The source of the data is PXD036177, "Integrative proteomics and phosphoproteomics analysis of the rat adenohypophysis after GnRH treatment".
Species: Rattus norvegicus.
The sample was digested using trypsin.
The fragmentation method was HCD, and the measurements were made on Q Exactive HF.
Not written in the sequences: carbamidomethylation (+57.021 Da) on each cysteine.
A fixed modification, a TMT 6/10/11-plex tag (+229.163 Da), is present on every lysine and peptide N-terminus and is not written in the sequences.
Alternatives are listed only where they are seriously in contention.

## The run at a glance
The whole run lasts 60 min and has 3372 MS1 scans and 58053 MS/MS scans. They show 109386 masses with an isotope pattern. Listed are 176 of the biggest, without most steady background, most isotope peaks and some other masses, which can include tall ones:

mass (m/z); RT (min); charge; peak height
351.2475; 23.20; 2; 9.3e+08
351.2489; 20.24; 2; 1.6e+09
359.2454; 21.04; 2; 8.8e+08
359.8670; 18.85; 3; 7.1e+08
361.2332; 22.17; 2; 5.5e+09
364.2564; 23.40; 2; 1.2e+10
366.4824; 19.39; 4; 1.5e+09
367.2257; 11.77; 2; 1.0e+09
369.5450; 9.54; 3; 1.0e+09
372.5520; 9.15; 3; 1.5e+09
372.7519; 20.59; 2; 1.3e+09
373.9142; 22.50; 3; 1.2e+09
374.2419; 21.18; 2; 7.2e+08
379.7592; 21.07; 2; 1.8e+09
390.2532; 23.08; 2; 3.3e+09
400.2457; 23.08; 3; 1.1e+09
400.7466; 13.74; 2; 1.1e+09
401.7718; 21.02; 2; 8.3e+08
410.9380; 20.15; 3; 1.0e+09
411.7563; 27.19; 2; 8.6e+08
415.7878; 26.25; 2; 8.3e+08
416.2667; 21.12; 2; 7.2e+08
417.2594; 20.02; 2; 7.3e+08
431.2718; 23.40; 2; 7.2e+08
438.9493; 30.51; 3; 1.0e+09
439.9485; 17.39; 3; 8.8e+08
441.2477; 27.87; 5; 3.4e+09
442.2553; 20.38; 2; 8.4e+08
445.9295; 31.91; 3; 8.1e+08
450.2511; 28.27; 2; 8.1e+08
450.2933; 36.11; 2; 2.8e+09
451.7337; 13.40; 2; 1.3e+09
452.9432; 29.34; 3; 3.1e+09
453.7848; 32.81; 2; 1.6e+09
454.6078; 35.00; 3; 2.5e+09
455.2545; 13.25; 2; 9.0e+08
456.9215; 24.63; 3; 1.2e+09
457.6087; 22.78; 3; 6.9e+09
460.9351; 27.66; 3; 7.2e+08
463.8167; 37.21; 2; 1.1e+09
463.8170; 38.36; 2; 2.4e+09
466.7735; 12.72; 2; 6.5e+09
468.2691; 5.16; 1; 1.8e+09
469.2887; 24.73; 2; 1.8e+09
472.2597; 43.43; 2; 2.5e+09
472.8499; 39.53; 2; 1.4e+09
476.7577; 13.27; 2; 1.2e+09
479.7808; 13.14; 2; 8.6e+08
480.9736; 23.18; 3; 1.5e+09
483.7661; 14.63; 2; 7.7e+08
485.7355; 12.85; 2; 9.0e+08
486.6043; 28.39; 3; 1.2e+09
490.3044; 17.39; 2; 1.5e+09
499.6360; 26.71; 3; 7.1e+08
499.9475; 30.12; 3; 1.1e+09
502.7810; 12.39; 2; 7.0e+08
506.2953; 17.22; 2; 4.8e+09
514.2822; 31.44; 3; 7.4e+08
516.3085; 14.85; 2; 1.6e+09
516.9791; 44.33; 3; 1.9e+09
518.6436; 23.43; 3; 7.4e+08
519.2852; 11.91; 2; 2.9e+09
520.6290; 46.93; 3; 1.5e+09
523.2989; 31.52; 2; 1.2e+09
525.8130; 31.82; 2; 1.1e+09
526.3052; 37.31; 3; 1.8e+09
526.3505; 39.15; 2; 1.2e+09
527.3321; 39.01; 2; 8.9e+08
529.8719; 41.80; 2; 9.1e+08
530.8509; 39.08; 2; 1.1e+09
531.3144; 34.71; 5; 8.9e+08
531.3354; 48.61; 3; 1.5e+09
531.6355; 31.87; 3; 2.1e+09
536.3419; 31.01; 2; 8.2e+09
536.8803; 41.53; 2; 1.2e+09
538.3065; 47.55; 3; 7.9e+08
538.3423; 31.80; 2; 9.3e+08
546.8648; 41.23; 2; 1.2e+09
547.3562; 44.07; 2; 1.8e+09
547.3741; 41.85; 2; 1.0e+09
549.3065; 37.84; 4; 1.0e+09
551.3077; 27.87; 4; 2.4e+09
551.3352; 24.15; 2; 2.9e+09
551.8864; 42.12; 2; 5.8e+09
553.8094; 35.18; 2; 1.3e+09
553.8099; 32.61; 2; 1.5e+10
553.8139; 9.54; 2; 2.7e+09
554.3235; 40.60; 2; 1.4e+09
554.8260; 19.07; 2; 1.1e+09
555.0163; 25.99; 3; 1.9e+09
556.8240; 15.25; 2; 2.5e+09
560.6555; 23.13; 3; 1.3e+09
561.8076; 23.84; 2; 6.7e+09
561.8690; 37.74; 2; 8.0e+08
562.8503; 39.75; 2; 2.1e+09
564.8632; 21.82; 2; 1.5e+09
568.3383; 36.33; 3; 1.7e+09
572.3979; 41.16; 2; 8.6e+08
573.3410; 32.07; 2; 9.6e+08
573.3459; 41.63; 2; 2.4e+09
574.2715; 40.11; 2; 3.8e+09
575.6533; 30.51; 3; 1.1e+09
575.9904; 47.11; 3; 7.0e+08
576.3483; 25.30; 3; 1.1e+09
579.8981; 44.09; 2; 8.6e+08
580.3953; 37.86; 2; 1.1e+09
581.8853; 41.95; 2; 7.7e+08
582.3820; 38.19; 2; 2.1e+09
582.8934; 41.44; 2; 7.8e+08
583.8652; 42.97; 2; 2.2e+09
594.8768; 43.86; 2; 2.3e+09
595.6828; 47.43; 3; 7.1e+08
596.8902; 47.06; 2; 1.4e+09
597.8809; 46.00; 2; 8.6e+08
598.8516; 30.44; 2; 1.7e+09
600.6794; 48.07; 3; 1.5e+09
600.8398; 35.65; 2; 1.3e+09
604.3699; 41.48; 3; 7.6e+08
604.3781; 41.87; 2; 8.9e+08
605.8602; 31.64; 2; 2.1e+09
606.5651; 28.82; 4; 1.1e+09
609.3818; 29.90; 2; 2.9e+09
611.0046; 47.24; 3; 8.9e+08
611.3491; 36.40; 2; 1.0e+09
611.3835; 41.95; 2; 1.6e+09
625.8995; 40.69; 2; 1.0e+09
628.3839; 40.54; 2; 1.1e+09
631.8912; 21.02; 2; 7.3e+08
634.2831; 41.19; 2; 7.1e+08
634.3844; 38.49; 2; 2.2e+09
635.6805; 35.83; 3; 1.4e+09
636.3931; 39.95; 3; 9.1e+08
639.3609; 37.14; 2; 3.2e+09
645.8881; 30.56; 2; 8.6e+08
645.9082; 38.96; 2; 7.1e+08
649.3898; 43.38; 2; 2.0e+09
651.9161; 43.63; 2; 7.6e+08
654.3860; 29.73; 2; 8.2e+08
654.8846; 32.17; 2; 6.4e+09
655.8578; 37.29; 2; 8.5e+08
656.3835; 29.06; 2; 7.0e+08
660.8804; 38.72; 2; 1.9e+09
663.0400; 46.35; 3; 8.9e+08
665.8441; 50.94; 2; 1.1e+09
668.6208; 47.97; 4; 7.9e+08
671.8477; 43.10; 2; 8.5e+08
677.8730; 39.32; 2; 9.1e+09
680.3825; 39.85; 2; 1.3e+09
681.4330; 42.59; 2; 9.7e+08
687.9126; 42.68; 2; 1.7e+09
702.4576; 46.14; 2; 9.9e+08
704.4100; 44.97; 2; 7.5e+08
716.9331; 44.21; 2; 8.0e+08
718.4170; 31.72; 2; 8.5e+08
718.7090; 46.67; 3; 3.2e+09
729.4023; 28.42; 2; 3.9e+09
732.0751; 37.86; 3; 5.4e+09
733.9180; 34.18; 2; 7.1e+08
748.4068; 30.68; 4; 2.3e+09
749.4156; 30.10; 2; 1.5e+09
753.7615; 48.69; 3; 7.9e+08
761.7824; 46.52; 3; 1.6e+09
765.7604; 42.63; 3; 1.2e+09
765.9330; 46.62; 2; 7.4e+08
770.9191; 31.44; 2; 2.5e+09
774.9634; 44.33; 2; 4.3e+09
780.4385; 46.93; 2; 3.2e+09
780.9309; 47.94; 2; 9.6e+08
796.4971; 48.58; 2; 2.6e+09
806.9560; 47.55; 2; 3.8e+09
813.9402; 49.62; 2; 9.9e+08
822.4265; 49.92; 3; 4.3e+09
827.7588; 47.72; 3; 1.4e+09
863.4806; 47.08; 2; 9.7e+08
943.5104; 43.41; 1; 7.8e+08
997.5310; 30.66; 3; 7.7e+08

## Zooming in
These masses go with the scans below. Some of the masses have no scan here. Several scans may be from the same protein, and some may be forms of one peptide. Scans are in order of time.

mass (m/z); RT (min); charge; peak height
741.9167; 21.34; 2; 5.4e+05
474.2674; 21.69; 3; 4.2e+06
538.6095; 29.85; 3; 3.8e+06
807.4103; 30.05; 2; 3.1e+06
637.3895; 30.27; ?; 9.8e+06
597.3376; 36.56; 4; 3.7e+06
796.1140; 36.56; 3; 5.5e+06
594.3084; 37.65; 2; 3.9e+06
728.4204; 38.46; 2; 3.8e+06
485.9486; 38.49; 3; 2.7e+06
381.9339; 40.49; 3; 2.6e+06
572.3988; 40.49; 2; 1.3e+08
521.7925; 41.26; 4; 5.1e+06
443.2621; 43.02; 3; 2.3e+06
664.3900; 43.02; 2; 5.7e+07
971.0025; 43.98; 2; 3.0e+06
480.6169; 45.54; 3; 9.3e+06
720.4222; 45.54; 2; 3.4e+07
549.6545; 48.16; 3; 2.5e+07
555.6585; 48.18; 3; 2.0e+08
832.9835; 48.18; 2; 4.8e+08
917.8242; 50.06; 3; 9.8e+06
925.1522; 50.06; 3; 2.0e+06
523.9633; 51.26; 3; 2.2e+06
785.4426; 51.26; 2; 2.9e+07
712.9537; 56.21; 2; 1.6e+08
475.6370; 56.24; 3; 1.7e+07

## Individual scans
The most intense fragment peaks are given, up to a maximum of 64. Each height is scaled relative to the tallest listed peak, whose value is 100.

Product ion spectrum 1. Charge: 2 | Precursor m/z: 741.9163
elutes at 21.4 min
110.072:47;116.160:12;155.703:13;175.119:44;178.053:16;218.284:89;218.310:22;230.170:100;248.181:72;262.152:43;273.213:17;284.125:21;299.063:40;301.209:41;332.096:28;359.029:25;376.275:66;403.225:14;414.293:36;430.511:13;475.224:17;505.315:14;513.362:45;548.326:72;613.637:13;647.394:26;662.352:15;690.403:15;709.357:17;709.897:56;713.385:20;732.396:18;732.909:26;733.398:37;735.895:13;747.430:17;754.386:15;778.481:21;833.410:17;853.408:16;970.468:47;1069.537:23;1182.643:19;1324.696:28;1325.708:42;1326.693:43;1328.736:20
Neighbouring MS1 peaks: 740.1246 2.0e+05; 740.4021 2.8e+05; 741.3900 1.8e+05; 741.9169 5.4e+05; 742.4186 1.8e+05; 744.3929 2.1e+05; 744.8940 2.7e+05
Assigned peaks: 230.170 intact tag; 110.072 immonium H; 970.468 y8; 513.362 b3; 175.119 y1; 262.152 y2; 301.209 b1; 733.398 parent-NH3²⁺; 414.293 b2; 732.909 parent-H2O²⁺; 1069.537 y9; 778.481 b5; 273.213 a1; 833.410 y7
Sequence: ALVHQLSNESR, probability 99%

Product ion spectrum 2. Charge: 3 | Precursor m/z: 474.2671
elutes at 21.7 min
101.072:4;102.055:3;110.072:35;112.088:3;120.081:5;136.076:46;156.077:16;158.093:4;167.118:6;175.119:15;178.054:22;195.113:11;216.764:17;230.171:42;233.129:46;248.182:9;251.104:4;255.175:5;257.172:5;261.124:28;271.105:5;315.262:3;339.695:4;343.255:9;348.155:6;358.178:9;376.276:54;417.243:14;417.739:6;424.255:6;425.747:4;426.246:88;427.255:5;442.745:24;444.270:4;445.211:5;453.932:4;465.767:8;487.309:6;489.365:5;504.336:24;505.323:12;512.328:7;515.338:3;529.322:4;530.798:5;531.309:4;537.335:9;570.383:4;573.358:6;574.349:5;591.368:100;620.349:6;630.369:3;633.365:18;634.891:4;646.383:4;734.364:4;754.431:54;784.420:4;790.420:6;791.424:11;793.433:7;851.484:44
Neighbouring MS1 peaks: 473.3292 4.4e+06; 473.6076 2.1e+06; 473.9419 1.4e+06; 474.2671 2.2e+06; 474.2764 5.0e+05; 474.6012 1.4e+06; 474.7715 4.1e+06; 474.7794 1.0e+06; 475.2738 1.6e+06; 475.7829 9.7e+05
Assigned peaks: 136.076 immonium Y; 230.171 intact tag; 110.072 immonium H; 633.365 b7²⁺; 156.077 y1; 791.424 y4; 343.255 b1; 793.433 b5; 271.105 y2; 529.322 b3; 102.055 immonium E; 630.369 b4; 315.262 a1
Sequence: LGETYKDH, probability 75%

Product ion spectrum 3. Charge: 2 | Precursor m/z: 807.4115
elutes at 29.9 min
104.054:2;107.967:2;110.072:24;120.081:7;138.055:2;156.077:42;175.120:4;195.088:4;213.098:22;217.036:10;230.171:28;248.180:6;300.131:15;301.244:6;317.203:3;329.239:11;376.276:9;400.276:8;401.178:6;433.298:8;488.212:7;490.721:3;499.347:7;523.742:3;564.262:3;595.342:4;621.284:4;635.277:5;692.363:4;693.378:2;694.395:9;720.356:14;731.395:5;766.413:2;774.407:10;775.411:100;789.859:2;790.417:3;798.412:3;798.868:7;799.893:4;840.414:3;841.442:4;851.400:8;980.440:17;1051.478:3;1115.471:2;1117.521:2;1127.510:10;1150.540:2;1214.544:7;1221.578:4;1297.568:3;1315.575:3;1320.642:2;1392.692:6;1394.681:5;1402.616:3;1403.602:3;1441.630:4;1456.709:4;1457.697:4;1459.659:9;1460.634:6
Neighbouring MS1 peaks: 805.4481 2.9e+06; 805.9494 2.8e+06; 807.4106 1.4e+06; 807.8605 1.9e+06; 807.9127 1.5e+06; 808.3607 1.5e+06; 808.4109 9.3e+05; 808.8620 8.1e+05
Assigned peaks: 775.411 parent-CH4SO²⁺; 230.171 intact tag; 329.239 b1; 774.407 b5; 376.276 y1; 433.298 y2; 400.276 b2; 1214.544 y8; 499.347 b3; 301.244 a1; 1221.578 y9-CH4SO; 798.412 parent-H2O²⁺; 1051.478 y7-CH4SO; 840.414 y5; 693.378 y4; 1115.471 y7; 1150.540 y8-CH4SO; 104.054 immonium M; 1117.521 b8-CH4SO
Sequence: VAVCDM[Oxidation]MEGK, probability 85%

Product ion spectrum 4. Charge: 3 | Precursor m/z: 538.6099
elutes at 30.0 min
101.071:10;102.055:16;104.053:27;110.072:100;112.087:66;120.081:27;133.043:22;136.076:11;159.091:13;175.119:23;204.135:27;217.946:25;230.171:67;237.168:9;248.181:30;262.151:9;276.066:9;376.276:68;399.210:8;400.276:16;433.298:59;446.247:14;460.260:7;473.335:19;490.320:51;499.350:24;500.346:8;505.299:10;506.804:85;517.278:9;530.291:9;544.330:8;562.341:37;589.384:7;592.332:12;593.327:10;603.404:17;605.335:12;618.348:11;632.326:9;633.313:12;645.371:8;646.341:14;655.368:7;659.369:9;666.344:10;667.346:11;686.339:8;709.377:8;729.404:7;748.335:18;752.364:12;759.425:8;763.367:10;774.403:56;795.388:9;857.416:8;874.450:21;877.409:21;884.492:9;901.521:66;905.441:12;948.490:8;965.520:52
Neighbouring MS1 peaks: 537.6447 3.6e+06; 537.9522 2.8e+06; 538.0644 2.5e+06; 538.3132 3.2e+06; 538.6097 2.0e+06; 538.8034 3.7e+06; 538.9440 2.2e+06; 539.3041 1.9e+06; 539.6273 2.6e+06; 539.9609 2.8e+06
The same neutral mass as scan 3, at another charge and at about the same time. A modification may sit on another residue here, which would move the fragments between the two sites. The peaks in common include that scan's b2, b3, b5, y1 and y2.
Assigned peaks: 376.276 y1; 230.171 intact tag; 433.298 y2; 774.403 b5; 562.341 y3; 104.053 immonium M; 499.350 b3; 133.043 immonium C(cam); 102.055 immonium E; 400.276 b2; 905.441 b6; 517.278 parent-CH4SO³⁺; 544.330 y3-H2O; 709.377 y4
Sequence: VAVCDMM[Oxidation]EGK, probability 99%

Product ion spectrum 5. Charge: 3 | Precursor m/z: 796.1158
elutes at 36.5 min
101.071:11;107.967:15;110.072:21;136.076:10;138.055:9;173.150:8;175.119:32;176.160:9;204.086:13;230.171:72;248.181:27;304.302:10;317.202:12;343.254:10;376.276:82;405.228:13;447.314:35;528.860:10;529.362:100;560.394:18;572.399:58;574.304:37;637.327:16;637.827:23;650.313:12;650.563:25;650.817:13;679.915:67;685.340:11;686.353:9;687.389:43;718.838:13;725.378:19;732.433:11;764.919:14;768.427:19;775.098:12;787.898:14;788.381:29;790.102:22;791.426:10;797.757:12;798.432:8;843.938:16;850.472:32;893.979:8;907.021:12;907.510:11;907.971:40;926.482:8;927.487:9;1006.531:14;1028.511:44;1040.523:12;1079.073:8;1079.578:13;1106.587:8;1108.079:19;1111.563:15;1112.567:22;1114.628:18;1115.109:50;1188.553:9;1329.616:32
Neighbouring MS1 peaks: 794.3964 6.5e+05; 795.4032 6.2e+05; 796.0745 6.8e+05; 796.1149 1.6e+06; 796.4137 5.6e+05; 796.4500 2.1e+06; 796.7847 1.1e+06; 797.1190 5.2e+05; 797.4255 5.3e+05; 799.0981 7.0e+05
Assigned peaks: 529.362 y5²⁺; 376.276 y1; 230.171 intact tag; 679.915 y7²⁺; 572.399 y3; 1028.511 b7; 687.389 b4; 907.971 b11²⁺; 574.304 b3; 850.472 y10²⁺; 1329.616 b9; 790.102 parent-H2O³⁺; 843.938 b10²⁺; 907.021 y11²⁺; 317.202 b1; 101.071 immonium Q
Sequence: SQELPEDWDKQPVK, probability 99%

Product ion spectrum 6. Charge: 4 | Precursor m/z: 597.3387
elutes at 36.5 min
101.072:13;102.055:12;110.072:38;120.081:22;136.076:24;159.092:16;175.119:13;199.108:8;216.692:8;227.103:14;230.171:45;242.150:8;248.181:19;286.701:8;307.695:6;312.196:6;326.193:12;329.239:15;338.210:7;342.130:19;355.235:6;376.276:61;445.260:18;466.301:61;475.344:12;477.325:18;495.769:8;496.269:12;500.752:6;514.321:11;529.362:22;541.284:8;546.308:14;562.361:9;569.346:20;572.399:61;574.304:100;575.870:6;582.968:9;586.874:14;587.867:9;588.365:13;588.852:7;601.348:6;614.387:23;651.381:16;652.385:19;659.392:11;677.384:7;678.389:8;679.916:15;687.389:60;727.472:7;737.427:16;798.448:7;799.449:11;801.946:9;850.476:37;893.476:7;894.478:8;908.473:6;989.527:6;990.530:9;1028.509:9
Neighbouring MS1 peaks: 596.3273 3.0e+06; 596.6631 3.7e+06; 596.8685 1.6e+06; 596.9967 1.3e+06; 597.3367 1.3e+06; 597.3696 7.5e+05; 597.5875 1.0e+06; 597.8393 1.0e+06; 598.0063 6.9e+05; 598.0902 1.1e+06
The same neutral mass as scan 5, in a different charge state and at about the same time. The peaks in common include scan 5's b3, b4, b7, y1, y3, y5²⁺, y7²⁺ and y10²⁺.
Assigned peaks: 574.304 b3; 376.276 y1; 572.399 y3; 687.389 b4; 230.171 intact tag; 850.476 y10²⁺; 529.362 y5²⁺; 342.130 int PED; 445.260 b2; 159.092 immonium W; 737.427 y8²⁺; 679.916 y7²⁺; 586.874 y6²⁺; 546.308 a3; 227.103 int PE; 101.072 immonium Q; 475.344 y2; 102.055 immonium E; 659.392 a4; 1028.509 b7; 801.946 y9²⁺; 286.701 y3²⁺; 199.108 int PE-CO; 601.348 int DKQ
Sequence: SQELPEDWDKQPVK, probability 99%

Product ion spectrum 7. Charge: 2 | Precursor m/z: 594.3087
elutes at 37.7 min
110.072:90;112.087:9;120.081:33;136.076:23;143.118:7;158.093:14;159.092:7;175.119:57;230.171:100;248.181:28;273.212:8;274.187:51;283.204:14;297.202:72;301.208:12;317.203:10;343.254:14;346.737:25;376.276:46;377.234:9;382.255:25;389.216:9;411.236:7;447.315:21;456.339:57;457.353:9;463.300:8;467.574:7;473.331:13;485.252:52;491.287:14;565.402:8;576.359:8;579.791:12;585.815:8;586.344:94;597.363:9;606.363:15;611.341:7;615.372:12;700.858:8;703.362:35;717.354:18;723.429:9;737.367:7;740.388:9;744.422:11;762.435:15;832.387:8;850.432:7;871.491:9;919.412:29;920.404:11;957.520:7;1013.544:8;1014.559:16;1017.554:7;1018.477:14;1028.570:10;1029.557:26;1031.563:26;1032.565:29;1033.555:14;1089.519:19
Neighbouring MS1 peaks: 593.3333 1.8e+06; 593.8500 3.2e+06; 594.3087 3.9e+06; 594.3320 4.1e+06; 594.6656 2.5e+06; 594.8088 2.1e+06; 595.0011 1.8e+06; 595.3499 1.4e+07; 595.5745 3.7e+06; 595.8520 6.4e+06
Assigned peaks: 230.171 intact tag; 175.119 y1; 485.252 y3; 703.362 b4; 120.081 immonium F; 136.076 immonium Y; 491.287 b2; 158.093 y1-NH3; 112.087 immonium R-NH3; 850.432 b5
Sequence: FNPN[Deamidated]FYR, probability 80%; else AEICFYR, probability 15%

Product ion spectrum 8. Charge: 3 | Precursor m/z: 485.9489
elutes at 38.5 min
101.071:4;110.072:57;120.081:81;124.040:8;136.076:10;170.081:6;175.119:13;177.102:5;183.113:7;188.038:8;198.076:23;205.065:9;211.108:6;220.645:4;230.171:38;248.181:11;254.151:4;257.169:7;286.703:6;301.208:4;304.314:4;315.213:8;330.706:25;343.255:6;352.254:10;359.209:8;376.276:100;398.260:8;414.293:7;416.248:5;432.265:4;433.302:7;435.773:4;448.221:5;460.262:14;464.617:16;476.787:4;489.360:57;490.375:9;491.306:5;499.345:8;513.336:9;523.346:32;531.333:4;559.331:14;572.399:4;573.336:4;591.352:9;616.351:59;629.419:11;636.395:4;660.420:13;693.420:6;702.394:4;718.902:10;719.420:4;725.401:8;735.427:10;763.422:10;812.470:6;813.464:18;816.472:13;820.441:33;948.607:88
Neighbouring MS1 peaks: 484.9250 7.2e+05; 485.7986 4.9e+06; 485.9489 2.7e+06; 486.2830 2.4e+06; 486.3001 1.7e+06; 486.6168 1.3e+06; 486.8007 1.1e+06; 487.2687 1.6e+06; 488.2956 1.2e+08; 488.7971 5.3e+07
Assigned peaks: 376.276 y1; 120.081 immonium F; 616.351 b4; 489.360 y2; 230.171 intact tag; 820.441 b6; 464.617 parent-CH4SO³⁺; 460.262 b2; 559.331 b3; 629.419 y4-CH4SO; 763.422 b5; 735.427 a5; 359.209 b1; 693.420 y4; 531.333 a3; 432.265 a2; 572.399 y3-CH4SO; 636.395 y3
Sequence: ETVGFGM[Oxidation]LK, probability 99%

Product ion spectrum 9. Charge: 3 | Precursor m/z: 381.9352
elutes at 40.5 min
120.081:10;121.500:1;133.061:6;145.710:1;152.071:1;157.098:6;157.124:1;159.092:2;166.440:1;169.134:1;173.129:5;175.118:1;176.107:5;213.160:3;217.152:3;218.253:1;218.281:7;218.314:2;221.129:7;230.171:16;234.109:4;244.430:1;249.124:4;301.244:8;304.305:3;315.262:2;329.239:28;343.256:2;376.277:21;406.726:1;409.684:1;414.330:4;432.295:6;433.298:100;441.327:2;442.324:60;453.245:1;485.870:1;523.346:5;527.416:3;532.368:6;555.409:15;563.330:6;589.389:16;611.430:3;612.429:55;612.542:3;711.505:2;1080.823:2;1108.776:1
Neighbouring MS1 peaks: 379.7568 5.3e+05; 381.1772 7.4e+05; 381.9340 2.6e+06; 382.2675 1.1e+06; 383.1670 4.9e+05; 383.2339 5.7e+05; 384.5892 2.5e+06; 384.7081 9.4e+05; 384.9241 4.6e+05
Assigned peaks: 433.298 y2; 442.324 b2; 612.429 b4; 329.239 b1; 376.277 y1; 230.171 intact tag; 589.389 y4; 555.409 b3; 301.244 a1; 157.098 int GV; 532.368 y3; 414.330 a2; 527.416 a3; 217.152 y2²⁺; 711.505 b5
Sequence: VLIGVGK, probability 98%

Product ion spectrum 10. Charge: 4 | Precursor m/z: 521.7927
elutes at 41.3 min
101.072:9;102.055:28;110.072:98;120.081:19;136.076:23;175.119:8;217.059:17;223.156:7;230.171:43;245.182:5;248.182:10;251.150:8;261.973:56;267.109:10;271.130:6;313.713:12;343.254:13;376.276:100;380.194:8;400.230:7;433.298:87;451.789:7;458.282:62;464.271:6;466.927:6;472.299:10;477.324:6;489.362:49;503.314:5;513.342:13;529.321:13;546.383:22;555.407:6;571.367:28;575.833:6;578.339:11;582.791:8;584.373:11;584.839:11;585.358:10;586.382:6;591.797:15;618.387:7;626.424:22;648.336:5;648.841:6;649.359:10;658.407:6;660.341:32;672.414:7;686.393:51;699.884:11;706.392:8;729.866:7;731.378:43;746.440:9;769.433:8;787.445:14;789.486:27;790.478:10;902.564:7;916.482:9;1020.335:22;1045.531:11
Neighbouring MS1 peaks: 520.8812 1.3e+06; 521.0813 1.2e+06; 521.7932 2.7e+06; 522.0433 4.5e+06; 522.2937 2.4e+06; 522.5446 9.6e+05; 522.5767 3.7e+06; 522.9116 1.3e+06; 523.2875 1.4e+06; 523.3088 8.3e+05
Assigned peaks: 376.276 y1; 110.072 immonium H; 458.282 b2; 686.393 b4; 489.362 y2; 230.171 intact tag; 571.367 b3; 102.055 immonium E; 789.486 y4; 136.076 immonium Y; 626.424 y3; 591.797 b8²⁺; 787.445 b5; 343.254 b1; 313.713 y3²⁺; 584.839 y7²⁺; 1045.531 b7; 699.884 y9²⁺; 649.359 y8²⁺; 267.109 int EH; 916.482 b6; 380.194 int EHI; 251.150 int HI; 582.791 b8-H2O²⁺; 769.433 b5-H2O; 223.156 int HI-CO; 451.789 y5²⁺; 729.866 b10²⁺; 902.564 y5; 575.833 y7-H2O²⁺; 648.841 b9²⁺ iso1; 466.927 y9³⁺; 245.182 y2²⁺; 648.336 b9²⁺
Sequence: IDLDTEEHIYHLK, probability 99%

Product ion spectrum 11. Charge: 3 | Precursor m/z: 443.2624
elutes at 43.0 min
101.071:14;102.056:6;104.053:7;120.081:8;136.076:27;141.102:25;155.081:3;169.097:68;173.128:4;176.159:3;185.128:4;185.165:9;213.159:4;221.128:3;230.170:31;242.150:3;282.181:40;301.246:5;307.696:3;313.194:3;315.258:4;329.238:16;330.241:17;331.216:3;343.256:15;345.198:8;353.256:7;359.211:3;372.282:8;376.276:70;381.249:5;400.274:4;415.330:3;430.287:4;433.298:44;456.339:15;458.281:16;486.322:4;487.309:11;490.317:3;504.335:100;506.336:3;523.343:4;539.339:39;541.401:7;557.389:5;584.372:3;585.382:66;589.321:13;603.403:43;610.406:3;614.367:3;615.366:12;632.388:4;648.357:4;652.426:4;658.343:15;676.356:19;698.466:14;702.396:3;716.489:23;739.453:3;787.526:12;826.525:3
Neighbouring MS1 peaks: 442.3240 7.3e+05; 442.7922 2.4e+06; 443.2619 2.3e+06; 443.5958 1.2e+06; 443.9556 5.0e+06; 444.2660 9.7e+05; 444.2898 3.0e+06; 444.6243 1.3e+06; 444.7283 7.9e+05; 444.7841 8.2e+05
Assigned peaks: 376.276 y1; 539.339 y2; 230.170 intact tag; 136.076 immonium Y; 676.356 b4; 458.281 b2; 658.343 b4-H2O; 589.321 b3; 345.198 b1; 104.053 immonium M; 652.426 y3; 430.287 a2; 648.357 a4; 739.453 y4
Sequence: DIMSIYK, probability 95%
Probably co-isolated: LLELQAGK/3 at m/z 443.96, with 433.298 y2; 456.339 b2; 504.335 y3; 585.382 b3; 698.466 b4; 826.525 b5

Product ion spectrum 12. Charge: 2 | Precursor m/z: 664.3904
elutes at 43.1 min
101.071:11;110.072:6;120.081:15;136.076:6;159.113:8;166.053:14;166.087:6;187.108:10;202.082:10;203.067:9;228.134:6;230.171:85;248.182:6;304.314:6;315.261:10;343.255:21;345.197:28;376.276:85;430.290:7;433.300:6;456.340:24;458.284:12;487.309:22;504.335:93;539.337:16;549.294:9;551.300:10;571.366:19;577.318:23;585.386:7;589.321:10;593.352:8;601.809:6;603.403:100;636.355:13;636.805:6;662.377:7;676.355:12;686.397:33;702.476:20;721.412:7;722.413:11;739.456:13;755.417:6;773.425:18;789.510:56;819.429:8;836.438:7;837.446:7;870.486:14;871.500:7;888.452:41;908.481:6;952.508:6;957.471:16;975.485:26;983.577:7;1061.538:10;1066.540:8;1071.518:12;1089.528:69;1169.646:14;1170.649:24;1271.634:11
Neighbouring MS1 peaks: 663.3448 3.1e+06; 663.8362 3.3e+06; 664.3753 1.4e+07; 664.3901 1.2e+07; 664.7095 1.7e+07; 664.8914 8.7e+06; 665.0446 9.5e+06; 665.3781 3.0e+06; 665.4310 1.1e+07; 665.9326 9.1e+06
The same neutral mass as scan 11, in a different charge state and at about the same time. The peaks in common include that scan's b1, b2, b3, b4, y1, y2 and y4.
Assigned peaks: 376.276 y1; 230.171 intact tag; 345.197 b1; 539.337 y2; 870.486 y5; 739.456 y4; 458.284 b2; 676.355 b4; 589.321 b3; 430.290 a2; 983.577 y6; 136.076 immonium Y; 952.508 b6
Sequence: DIMSIYK, probability 99%
Probably co-isolated: ILDDSDSNISVVQK/3 at m/z 664.38, with 456.340 b2; 504.335 y2; 571.366 b3; 603.403 y3; 686.397 b4; 702.476 y4; 773.425 b5; 888.452 b6; 975.485 b7; 1089.528 b8

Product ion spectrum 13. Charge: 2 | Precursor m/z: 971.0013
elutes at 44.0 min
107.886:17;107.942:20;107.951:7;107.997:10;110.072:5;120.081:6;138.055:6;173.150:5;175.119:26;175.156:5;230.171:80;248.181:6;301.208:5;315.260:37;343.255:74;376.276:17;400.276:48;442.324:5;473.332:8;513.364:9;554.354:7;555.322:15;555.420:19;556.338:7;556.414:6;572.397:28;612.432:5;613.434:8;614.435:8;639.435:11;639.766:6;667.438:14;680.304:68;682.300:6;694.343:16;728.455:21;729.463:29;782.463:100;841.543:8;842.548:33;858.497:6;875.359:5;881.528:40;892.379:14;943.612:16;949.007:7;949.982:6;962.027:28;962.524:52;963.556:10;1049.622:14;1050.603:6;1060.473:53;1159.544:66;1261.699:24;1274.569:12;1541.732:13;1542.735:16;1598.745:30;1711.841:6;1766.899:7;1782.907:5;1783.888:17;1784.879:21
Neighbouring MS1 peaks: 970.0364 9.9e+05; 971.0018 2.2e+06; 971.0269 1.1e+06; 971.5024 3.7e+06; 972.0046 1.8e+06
Assigned peaks: 782.463 b6; 230.171 intact tag; 343.255 b1; 680.304 y6; 1159.544 y11; 1060.473 y10; 400.276 b2; 881.528 b7; 315.260 a1; 1598.745 y16; 175.119 y1; 1261.699 b11; 1542.735 y15 iso1; 667.438 b5; 1049.622 b9; 892.379 y8; 1541.732 y15; 1274.569 y12; 554.354 b4; 1766.899 b16; 875.359 y8-NH3
Sequence: IGPGIDVPAPDMSTGER, probability 99%

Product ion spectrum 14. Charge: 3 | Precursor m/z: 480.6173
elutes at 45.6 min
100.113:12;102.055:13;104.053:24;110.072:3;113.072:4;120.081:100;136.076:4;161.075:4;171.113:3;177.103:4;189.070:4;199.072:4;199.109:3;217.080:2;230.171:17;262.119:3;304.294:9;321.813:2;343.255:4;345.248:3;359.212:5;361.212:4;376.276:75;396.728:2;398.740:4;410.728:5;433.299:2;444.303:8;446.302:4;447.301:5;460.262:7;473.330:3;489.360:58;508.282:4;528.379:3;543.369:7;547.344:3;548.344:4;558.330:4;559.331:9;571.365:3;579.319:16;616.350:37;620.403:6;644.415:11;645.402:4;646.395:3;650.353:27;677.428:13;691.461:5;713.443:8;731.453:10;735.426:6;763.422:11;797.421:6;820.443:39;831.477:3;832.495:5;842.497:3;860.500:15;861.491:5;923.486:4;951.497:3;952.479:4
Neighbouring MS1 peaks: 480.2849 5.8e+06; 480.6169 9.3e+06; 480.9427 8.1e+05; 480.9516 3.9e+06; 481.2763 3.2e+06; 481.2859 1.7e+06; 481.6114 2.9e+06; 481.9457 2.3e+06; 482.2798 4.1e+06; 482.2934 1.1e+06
Compared with scan 8, this peptide measures about 15.99 Da lighter. The peaks in common include scan 8's b1, b2, b3, b4, b5, b6, y1 and y2. Moved by the same mass: that scan's y3 to 620.403, y4 to 677.428.
Assigned peaks: 120.081 immonium F; 376.276 y1; 489.360 y2; 820.443 b6; 616.350 b4; 104.053 immonium M; 230.171 intact tag; 102.055 immonium E; 677.428 y4; 763.422 b5; 559.331 b3; 460.262 b2; 735.426 a5; 620.403 y3; 359.212 b1; 923.486 a7; 361.212 y8³⁺; 189.070 int GM; 161.075 int GM-CO; 951.497 b7; 262.119 int GFG
Sequence: ETVGFGMLK, probability 99%

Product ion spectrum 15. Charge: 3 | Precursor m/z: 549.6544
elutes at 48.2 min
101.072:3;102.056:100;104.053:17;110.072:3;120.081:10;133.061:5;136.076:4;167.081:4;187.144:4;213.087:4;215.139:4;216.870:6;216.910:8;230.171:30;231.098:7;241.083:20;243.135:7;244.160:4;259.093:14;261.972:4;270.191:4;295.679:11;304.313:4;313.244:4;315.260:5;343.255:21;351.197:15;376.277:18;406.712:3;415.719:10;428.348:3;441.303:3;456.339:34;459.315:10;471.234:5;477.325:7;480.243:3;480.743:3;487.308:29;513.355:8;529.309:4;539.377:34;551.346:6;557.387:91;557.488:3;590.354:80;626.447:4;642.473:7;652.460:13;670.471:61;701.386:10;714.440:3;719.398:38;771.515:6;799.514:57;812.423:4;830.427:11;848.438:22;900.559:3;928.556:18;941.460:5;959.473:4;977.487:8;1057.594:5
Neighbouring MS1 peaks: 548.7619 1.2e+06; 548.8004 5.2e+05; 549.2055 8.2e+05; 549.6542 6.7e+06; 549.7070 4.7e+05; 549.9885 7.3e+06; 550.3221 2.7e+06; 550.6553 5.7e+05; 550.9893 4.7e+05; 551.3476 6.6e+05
Assigned peaks: 102.056 immonium E; 557.387 b3; 590.354 y3; 670.471 b4; 799.514 b5; 719.398 y4; 539.377 b3-H2O; 456.339 b2; 230.171 intact tag; 848.438 y5; 343.255 b1; 241.083 int EE-H2O; 376.277 y1; 928.556 b6; 104.053 immonium M; 351.197 y4-H2O²⁺; 259.093 int EE; 652.460 b4-H2O; 830.427 y5-H2O; 295.679 y3²⁺; 701.386 y4-H2O; 459.315 y2; 415.719 y5-H2O²⁺; 977.487 y6; 231.098 int EE-CO; 642.473 a4; 243.135 int LE; 771.515 a5; 315.260 a1; 1057.594 b7; 959.473 y6-H2O; 215.139 int IT; 187.144 int IT-CO; 480.743 y6-H2O²⁺ iso1; 480.243 y6-H2O²⁺; 900.559 a6; 428.348 a2; 441.303 y2-H2O
Sequence: LITLEEEMT[Dehydrated]K, probability 90%

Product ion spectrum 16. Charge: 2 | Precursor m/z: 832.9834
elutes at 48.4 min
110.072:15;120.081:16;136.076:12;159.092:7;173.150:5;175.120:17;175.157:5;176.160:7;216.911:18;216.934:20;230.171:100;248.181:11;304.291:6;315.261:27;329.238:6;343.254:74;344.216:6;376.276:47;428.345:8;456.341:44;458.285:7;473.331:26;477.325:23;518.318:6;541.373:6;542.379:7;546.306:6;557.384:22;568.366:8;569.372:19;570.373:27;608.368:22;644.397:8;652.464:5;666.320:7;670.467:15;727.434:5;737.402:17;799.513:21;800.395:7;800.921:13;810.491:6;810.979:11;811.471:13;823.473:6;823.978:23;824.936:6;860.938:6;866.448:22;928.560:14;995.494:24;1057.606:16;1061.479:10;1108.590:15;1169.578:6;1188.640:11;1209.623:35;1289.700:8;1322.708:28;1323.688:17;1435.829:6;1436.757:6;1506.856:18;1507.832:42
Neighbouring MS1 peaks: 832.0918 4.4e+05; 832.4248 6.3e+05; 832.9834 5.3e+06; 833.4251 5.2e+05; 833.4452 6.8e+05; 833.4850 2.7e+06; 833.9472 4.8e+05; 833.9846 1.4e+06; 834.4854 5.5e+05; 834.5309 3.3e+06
Compared with scan 15, the neutral mass is about 18.01 Da heavier. Shared peaks include scan 15's b1, b2, b3, b4, b5, b6, b7 and y1. Shifted by that mass: that scan's y2 to 477.325, y3 to 608.368, y4 to 737.402, y5 to 866.448, y6 to 995.494.
Assigned peaks: 230.171 intact tag; 343.254 b1; 376.276 y1; 456.341 b2; 1209.623 y8; 1322.708 y9; 315.261 a1; 995.494 y6; 823.978 parent-H2O²⁺; 477.325 y2; 866.448 y5; 557.384 b3; 608.368 y3; 799.513 b5; 737.402 y4; 1057.606 b7; 670.467 b4; 1108.590 y7; 928.560 b6; 1188.640 b8; 428.345 a2; 1289.700 b9; 652.464 b4-H2O
Sequence: LITLEEEMTK, probability 99%

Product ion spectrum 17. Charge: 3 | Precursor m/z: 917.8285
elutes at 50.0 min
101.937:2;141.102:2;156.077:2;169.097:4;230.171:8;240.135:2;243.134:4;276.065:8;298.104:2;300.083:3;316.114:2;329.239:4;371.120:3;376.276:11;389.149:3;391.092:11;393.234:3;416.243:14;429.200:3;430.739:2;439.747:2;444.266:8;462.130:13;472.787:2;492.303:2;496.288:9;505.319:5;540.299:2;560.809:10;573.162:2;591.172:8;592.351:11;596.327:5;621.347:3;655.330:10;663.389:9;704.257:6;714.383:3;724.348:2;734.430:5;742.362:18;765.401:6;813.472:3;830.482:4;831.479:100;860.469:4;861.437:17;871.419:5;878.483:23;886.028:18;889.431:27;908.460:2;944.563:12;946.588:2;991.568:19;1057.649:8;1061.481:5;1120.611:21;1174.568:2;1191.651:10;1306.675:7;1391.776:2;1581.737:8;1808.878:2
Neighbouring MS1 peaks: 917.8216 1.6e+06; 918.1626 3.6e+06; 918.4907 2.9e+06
Assigned peaks: 831.479 y6; 878.483 b6; 1120.611 b8; 991.568 b7; 416.243 y6²⁺; 462.130 int ADCD; 944.563 y7; 391.092 int DCD; 376.276 y1; 592.351 y3; 1191.651 b9; 663.389 y4; 230.171 intact tag; 1581.737 b12; 276.065 int DC; 1057.649 y8; 1306.675 b10; 765.401 b5; 505.319 y2; 734.430 y5; 169.097 int PA; 243.134 int LE; 329.239 b1; 860.469 b6-H2O; 429.200 int LEAD; 621.347 b3; 813.472 y6-H2O; 389.149 int CDI; 141.102 int PA-CO; 316.114 int EAD; 240.135 int PAA; 298.104 int EAD-H2O; 492.303 b2; 472.787 y7²⁺
Sequence: VYEGSILEADCDILIPAASEK, probability 99%

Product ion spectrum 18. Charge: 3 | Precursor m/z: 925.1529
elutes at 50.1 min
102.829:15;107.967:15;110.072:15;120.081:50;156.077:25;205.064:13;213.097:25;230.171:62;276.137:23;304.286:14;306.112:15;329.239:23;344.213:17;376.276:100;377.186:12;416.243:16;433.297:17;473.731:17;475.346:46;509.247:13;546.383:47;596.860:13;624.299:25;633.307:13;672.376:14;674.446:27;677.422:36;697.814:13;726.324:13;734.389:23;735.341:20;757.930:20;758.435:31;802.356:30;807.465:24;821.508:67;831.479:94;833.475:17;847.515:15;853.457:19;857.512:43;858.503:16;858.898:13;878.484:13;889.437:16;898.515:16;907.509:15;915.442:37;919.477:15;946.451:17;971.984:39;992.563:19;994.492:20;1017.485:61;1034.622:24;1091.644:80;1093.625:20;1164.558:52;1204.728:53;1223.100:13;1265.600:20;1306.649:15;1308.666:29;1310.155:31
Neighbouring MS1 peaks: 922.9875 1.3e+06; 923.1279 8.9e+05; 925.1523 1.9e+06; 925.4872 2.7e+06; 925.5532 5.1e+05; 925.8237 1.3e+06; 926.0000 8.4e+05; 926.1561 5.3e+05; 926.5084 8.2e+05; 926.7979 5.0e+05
Assigned peaks: 376.276 y1; 1091.644 y9; 821.508 y5; 230.171 intact tag; 1017.485 b8; 1204.728 y10; 1164.558 b9; 120.081 immonium F; 546.383 y3; 475.346 y2; 674.446 y4; 1034.622 y8; 276.137 int GAF; 1265.600 b10; 946.451 b7; 889.437 b6; 306.112 int TM[Oxidation]G; 672.376 b4; 878.484 y15²⁺
Sequence: IVDDCGGAFTM[Oxidation]GVIGGGVFQAVK isolated at M+1, probability 90%

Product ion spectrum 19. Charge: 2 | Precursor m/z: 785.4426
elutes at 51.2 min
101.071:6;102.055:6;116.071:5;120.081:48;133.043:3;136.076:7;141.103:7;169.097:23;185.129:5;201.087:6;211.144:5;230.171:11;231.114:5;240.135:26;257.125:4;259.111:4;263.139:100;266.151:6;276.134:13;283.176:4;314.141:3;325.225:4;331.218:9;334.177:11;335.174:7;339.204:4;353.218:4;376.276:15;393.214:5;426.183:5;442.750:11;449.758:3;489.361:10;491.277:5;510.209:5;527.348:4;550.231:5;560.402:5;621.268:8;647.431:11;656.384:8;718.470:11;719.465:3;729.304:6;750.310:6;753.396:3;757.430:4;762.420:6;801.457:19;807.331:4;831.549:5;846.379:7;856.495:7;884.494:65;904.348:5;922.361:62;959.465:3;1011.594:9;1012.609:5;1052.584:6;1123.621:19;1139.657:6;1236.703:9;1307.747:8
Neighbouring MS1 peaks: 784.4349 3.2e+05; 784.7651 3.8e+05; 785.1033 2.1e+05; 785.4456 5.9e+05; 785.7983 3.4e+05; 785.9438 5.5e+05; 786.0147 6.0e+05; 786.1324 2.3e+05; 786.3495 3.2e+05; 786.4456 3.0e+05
Assigned peaks: 263.139 y2; 884.494 b6; 120.081 immonium F; 240.135 int PAA; 169.097 int PA; 1123.621 b9; 230.171 intact tag; 334.177 y3; 1236.703 b10; 331.218 b1; 1307.747 b11; 656.384 b4; 856.495 a6; 141.103 int PA-CO; 1052.584 b8; 102.055 immonium E; 185.129 int AI; 339.204 int VPAA; 353.218 int PAAI
Sequence: TPVEEVPAAIAPF, probability 99%

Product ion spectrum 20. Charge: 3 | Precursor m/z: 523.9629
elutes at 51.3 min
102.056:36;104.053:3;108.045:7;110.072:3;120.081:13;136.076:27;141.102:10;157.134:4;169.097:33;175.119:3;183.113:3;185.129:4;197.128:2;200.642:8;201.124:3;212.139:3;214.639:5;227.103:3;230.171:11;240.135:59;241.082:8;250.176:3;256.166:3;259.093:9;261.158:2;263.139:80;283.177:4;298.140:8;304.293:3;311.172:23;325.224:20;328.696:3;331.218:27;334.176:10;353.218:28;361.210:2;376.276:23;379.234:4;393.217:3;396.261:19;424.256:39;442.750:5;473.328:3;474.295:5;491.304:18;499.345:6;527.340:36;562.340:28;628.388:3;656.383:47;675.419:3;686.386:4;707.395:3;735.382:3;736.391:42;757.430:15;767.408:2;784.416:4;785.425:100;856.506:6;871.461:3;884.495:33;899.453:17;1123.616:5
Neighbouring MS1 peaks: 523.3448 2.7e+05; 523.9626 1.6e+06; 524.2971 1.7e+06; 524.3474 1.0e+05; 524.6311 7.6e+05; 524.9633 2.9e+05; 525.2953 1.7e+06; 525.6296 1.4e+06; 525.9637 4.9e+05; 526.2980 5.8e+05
The same neutral mass as scan 19, at another charge and at about the same time. Shared peaks include scan 19's b1, b4, b6, b9, y2 and y3.
Assigned peaks: 785.425 b5; 263.139 y2; 240.135 int PAA; 656.383 b4; 424.256 int PAAIA; 102.056 immonium E; 527.340 b3; 884.495 b6; 353.218 int PAAI; 331.218 b1; 757.430 a5; 120.081 immonium F; 230.171 intact tag; 334.176 y3; 499.345 a3; 1123.616 b9; 686.386 y7; 256.166 int AAI; 628.388 a4; 767.408 b5-H2O
Sequence: TPVEEVPAAIAPF, probability 99%

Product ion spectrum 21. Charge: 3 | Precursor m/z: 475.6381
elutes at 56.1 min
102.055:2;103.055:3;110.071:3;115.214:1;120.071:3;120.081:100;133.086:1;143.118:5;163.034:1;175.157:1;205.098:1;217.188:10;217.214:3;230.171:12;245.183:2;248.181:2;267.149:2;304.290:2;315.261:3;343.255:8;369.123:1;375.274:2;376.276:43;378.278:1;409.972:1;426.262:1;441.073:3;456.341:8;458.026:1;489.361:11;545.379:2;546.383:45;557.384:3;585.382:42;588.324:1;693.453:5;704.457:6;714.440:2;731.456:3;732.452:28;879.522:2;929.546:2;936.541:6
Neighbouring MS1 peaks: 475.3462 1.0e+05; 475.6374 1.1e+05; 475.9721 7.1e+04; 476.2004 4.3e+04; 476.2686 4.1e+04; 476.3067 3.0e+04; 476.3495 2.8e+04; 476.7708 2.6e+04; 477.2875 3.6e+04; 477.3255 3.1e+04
Assigned peaks: 120.081 immonium F; 546.383 y3; 376.276 y1; 585.382 b3; 732.452 b4; 230.171 intact tag; 489.361 y2; 343.255 b1; 456.341 b2; 704.457 a4; 936.541 b6; 693.453 y4; 315.261 a1; 557.384 a3; 879.522 b5; 102.055 immonium E; 714.440 b4-H2O; 245.183 y2²⁺; 205.098 int FG
Sequence: ILEFFGLK, probability 99%

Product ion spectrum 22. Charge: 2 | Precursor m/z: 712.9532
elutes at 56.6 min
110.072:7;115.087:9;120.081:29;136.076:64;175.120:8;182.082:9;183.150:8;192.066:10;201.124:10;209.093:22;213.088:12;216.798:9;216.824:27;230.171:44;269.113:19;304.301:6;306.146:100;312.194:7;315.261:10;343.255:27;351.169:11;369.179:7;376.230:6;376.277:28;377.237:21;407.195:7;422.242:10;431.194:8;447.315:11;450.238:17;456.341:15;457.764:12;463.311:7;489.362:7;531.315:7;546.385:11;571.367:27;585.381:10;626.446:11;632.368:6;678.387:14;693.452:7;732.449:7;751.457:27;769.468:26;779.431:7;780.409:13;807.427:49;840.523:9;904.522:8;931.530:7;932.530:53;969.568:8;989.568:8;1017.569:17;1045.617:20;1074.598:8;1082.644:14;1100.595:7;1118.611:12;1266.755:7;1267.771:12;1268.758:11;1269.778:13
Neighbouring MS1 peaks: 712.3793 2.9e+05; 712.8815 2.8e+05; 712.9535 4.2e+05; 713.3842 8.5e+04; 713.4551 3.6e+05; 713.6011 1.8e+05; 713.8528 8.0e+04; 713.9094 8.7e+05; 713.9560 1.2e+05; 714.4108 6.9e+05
Same neutral mass as scan 21, in a different charge state and at about the same time. Recurring here: scan 21's b1, b2, b3, b4, y1, y2, y3 and y4.
Assigned peaks: 230.171 intact tag; 120.081 immonium F; 376.277 y1; 343.255 b1; 456.341 b2; 1082.644 y7; 546.385 y3; 585.381 b3; 315.261 a1; 840.523 y5; 969.568 y6; 693.452 y4; 732.449 b4; 489.362 y2
Sequence: ILEFFGLK, probability 99%

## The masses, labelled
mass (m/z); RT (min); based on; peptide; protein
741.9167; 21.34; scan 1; ALVHQLSNESR; Osbpl3
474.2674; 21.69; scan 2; LGETYKDH (uncertain); P4hb, if the peptide is right
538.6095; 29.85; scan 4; VAVCDMM[Oxidation]EGK; Ube2z
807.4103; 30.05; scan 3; VAVCDM[Oxidation]MEGK; Ube2z
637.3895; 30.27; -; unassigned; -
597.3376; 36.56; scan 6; SQELPEDWDKQPVK; P4hb
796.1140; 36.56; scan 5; SQELPEDWDKQPVK; P4hb
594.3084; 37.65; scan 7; FNPN[Deamidated]FYR (uncertain); Ube2z, if the peptide is right
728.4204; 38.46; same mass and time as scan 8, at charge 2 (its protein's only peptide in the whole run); ETVGFGM[Oxidation]LK; Lamtor2 (rests on one peptide)
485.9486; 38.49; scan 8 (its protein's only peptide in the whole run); ETVGFGM[Oxidation]LK; Lamtor2 (rests on one peptide)
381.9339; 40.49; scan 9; VLIGVGK; Sf3b3
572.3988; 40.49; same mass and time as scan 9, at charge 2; VLIGVGK; Sf3b3
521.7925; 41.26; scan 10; IDLDTEEHIYHLK; Osbpl3
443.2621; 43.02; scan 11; DIMSIYK; Ube2z
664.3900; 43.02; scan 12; DIMSIYK; Ube2z
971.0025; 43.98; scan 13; IGPGIDVPAPDMSTGER; Glud1
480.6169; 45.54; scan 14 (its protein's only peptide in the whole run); ETVGFGMLK; Lamtor2 (rests on one peptide)
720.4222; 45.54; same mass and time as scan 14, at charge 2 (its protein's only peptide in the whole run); ETVGFGMLK; Lamtor2 (rests on one peptide)
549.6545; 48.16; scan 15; LITLEEEMT[Dehydrated]K; P4hb
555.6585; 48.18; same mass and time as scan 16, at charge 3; LITLEEEMTK; P4hb
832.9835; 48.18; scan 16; LITLEEEMTK; P4hb
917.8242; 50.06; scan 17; VYEGSILEADCDILIPAASEK; Glud1
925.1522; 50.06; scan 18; IVDDCGGAFTM[Oxidation]GVIGGGVFQAVK isolated at M+1; -
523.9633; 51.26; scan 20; TPVEEVPAAIAPF; Sf3b3
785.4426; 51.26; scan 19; TPVEEVPAAIAPF; Sf3b3
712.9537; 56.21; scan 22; ILEFFGLK; P4hb
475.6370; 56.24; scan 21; ILEFFGLK; P4hb

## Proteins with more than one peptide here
- Scans 1 and 10: 2 peptides of Oxysterol-binding protein (Osbpl3, D3ZHZ3). These scans cover residues 114-126 and 430-440 of its 886 residues.
- Scans 3, 4, 11 and 12: 2 peptides of Ubiquitin-conjugating enzyme E2 Z (Ube2z, Q3B7D1). These scans cover residues 109-115 and 253-262 of its 356 residues. Scan 7 may belong here too.
- Scans 5, 6, 15, 16, 21 and 22: 3 peptides of Protein disulfide-isomerase (P4hb, P04785). These scans cover residues 303-310, 319-328 and 359-372 of its 509 residues. Scan 2 may belong here too.
- Scans 9, 19 and 20: 2 peptides of Splicing factor 3B subunit 3 (Sf3b3, E9PT66). These scans cover residues 943-955 and 959-965 of its 1217 residues.
- Scans 13 and 17: 2 peptides of Glutamate dehydrogenase 1, mitochondrial (Glud1, P10860). These scans cover residues 215-231 and 366-386 of its 558 residues.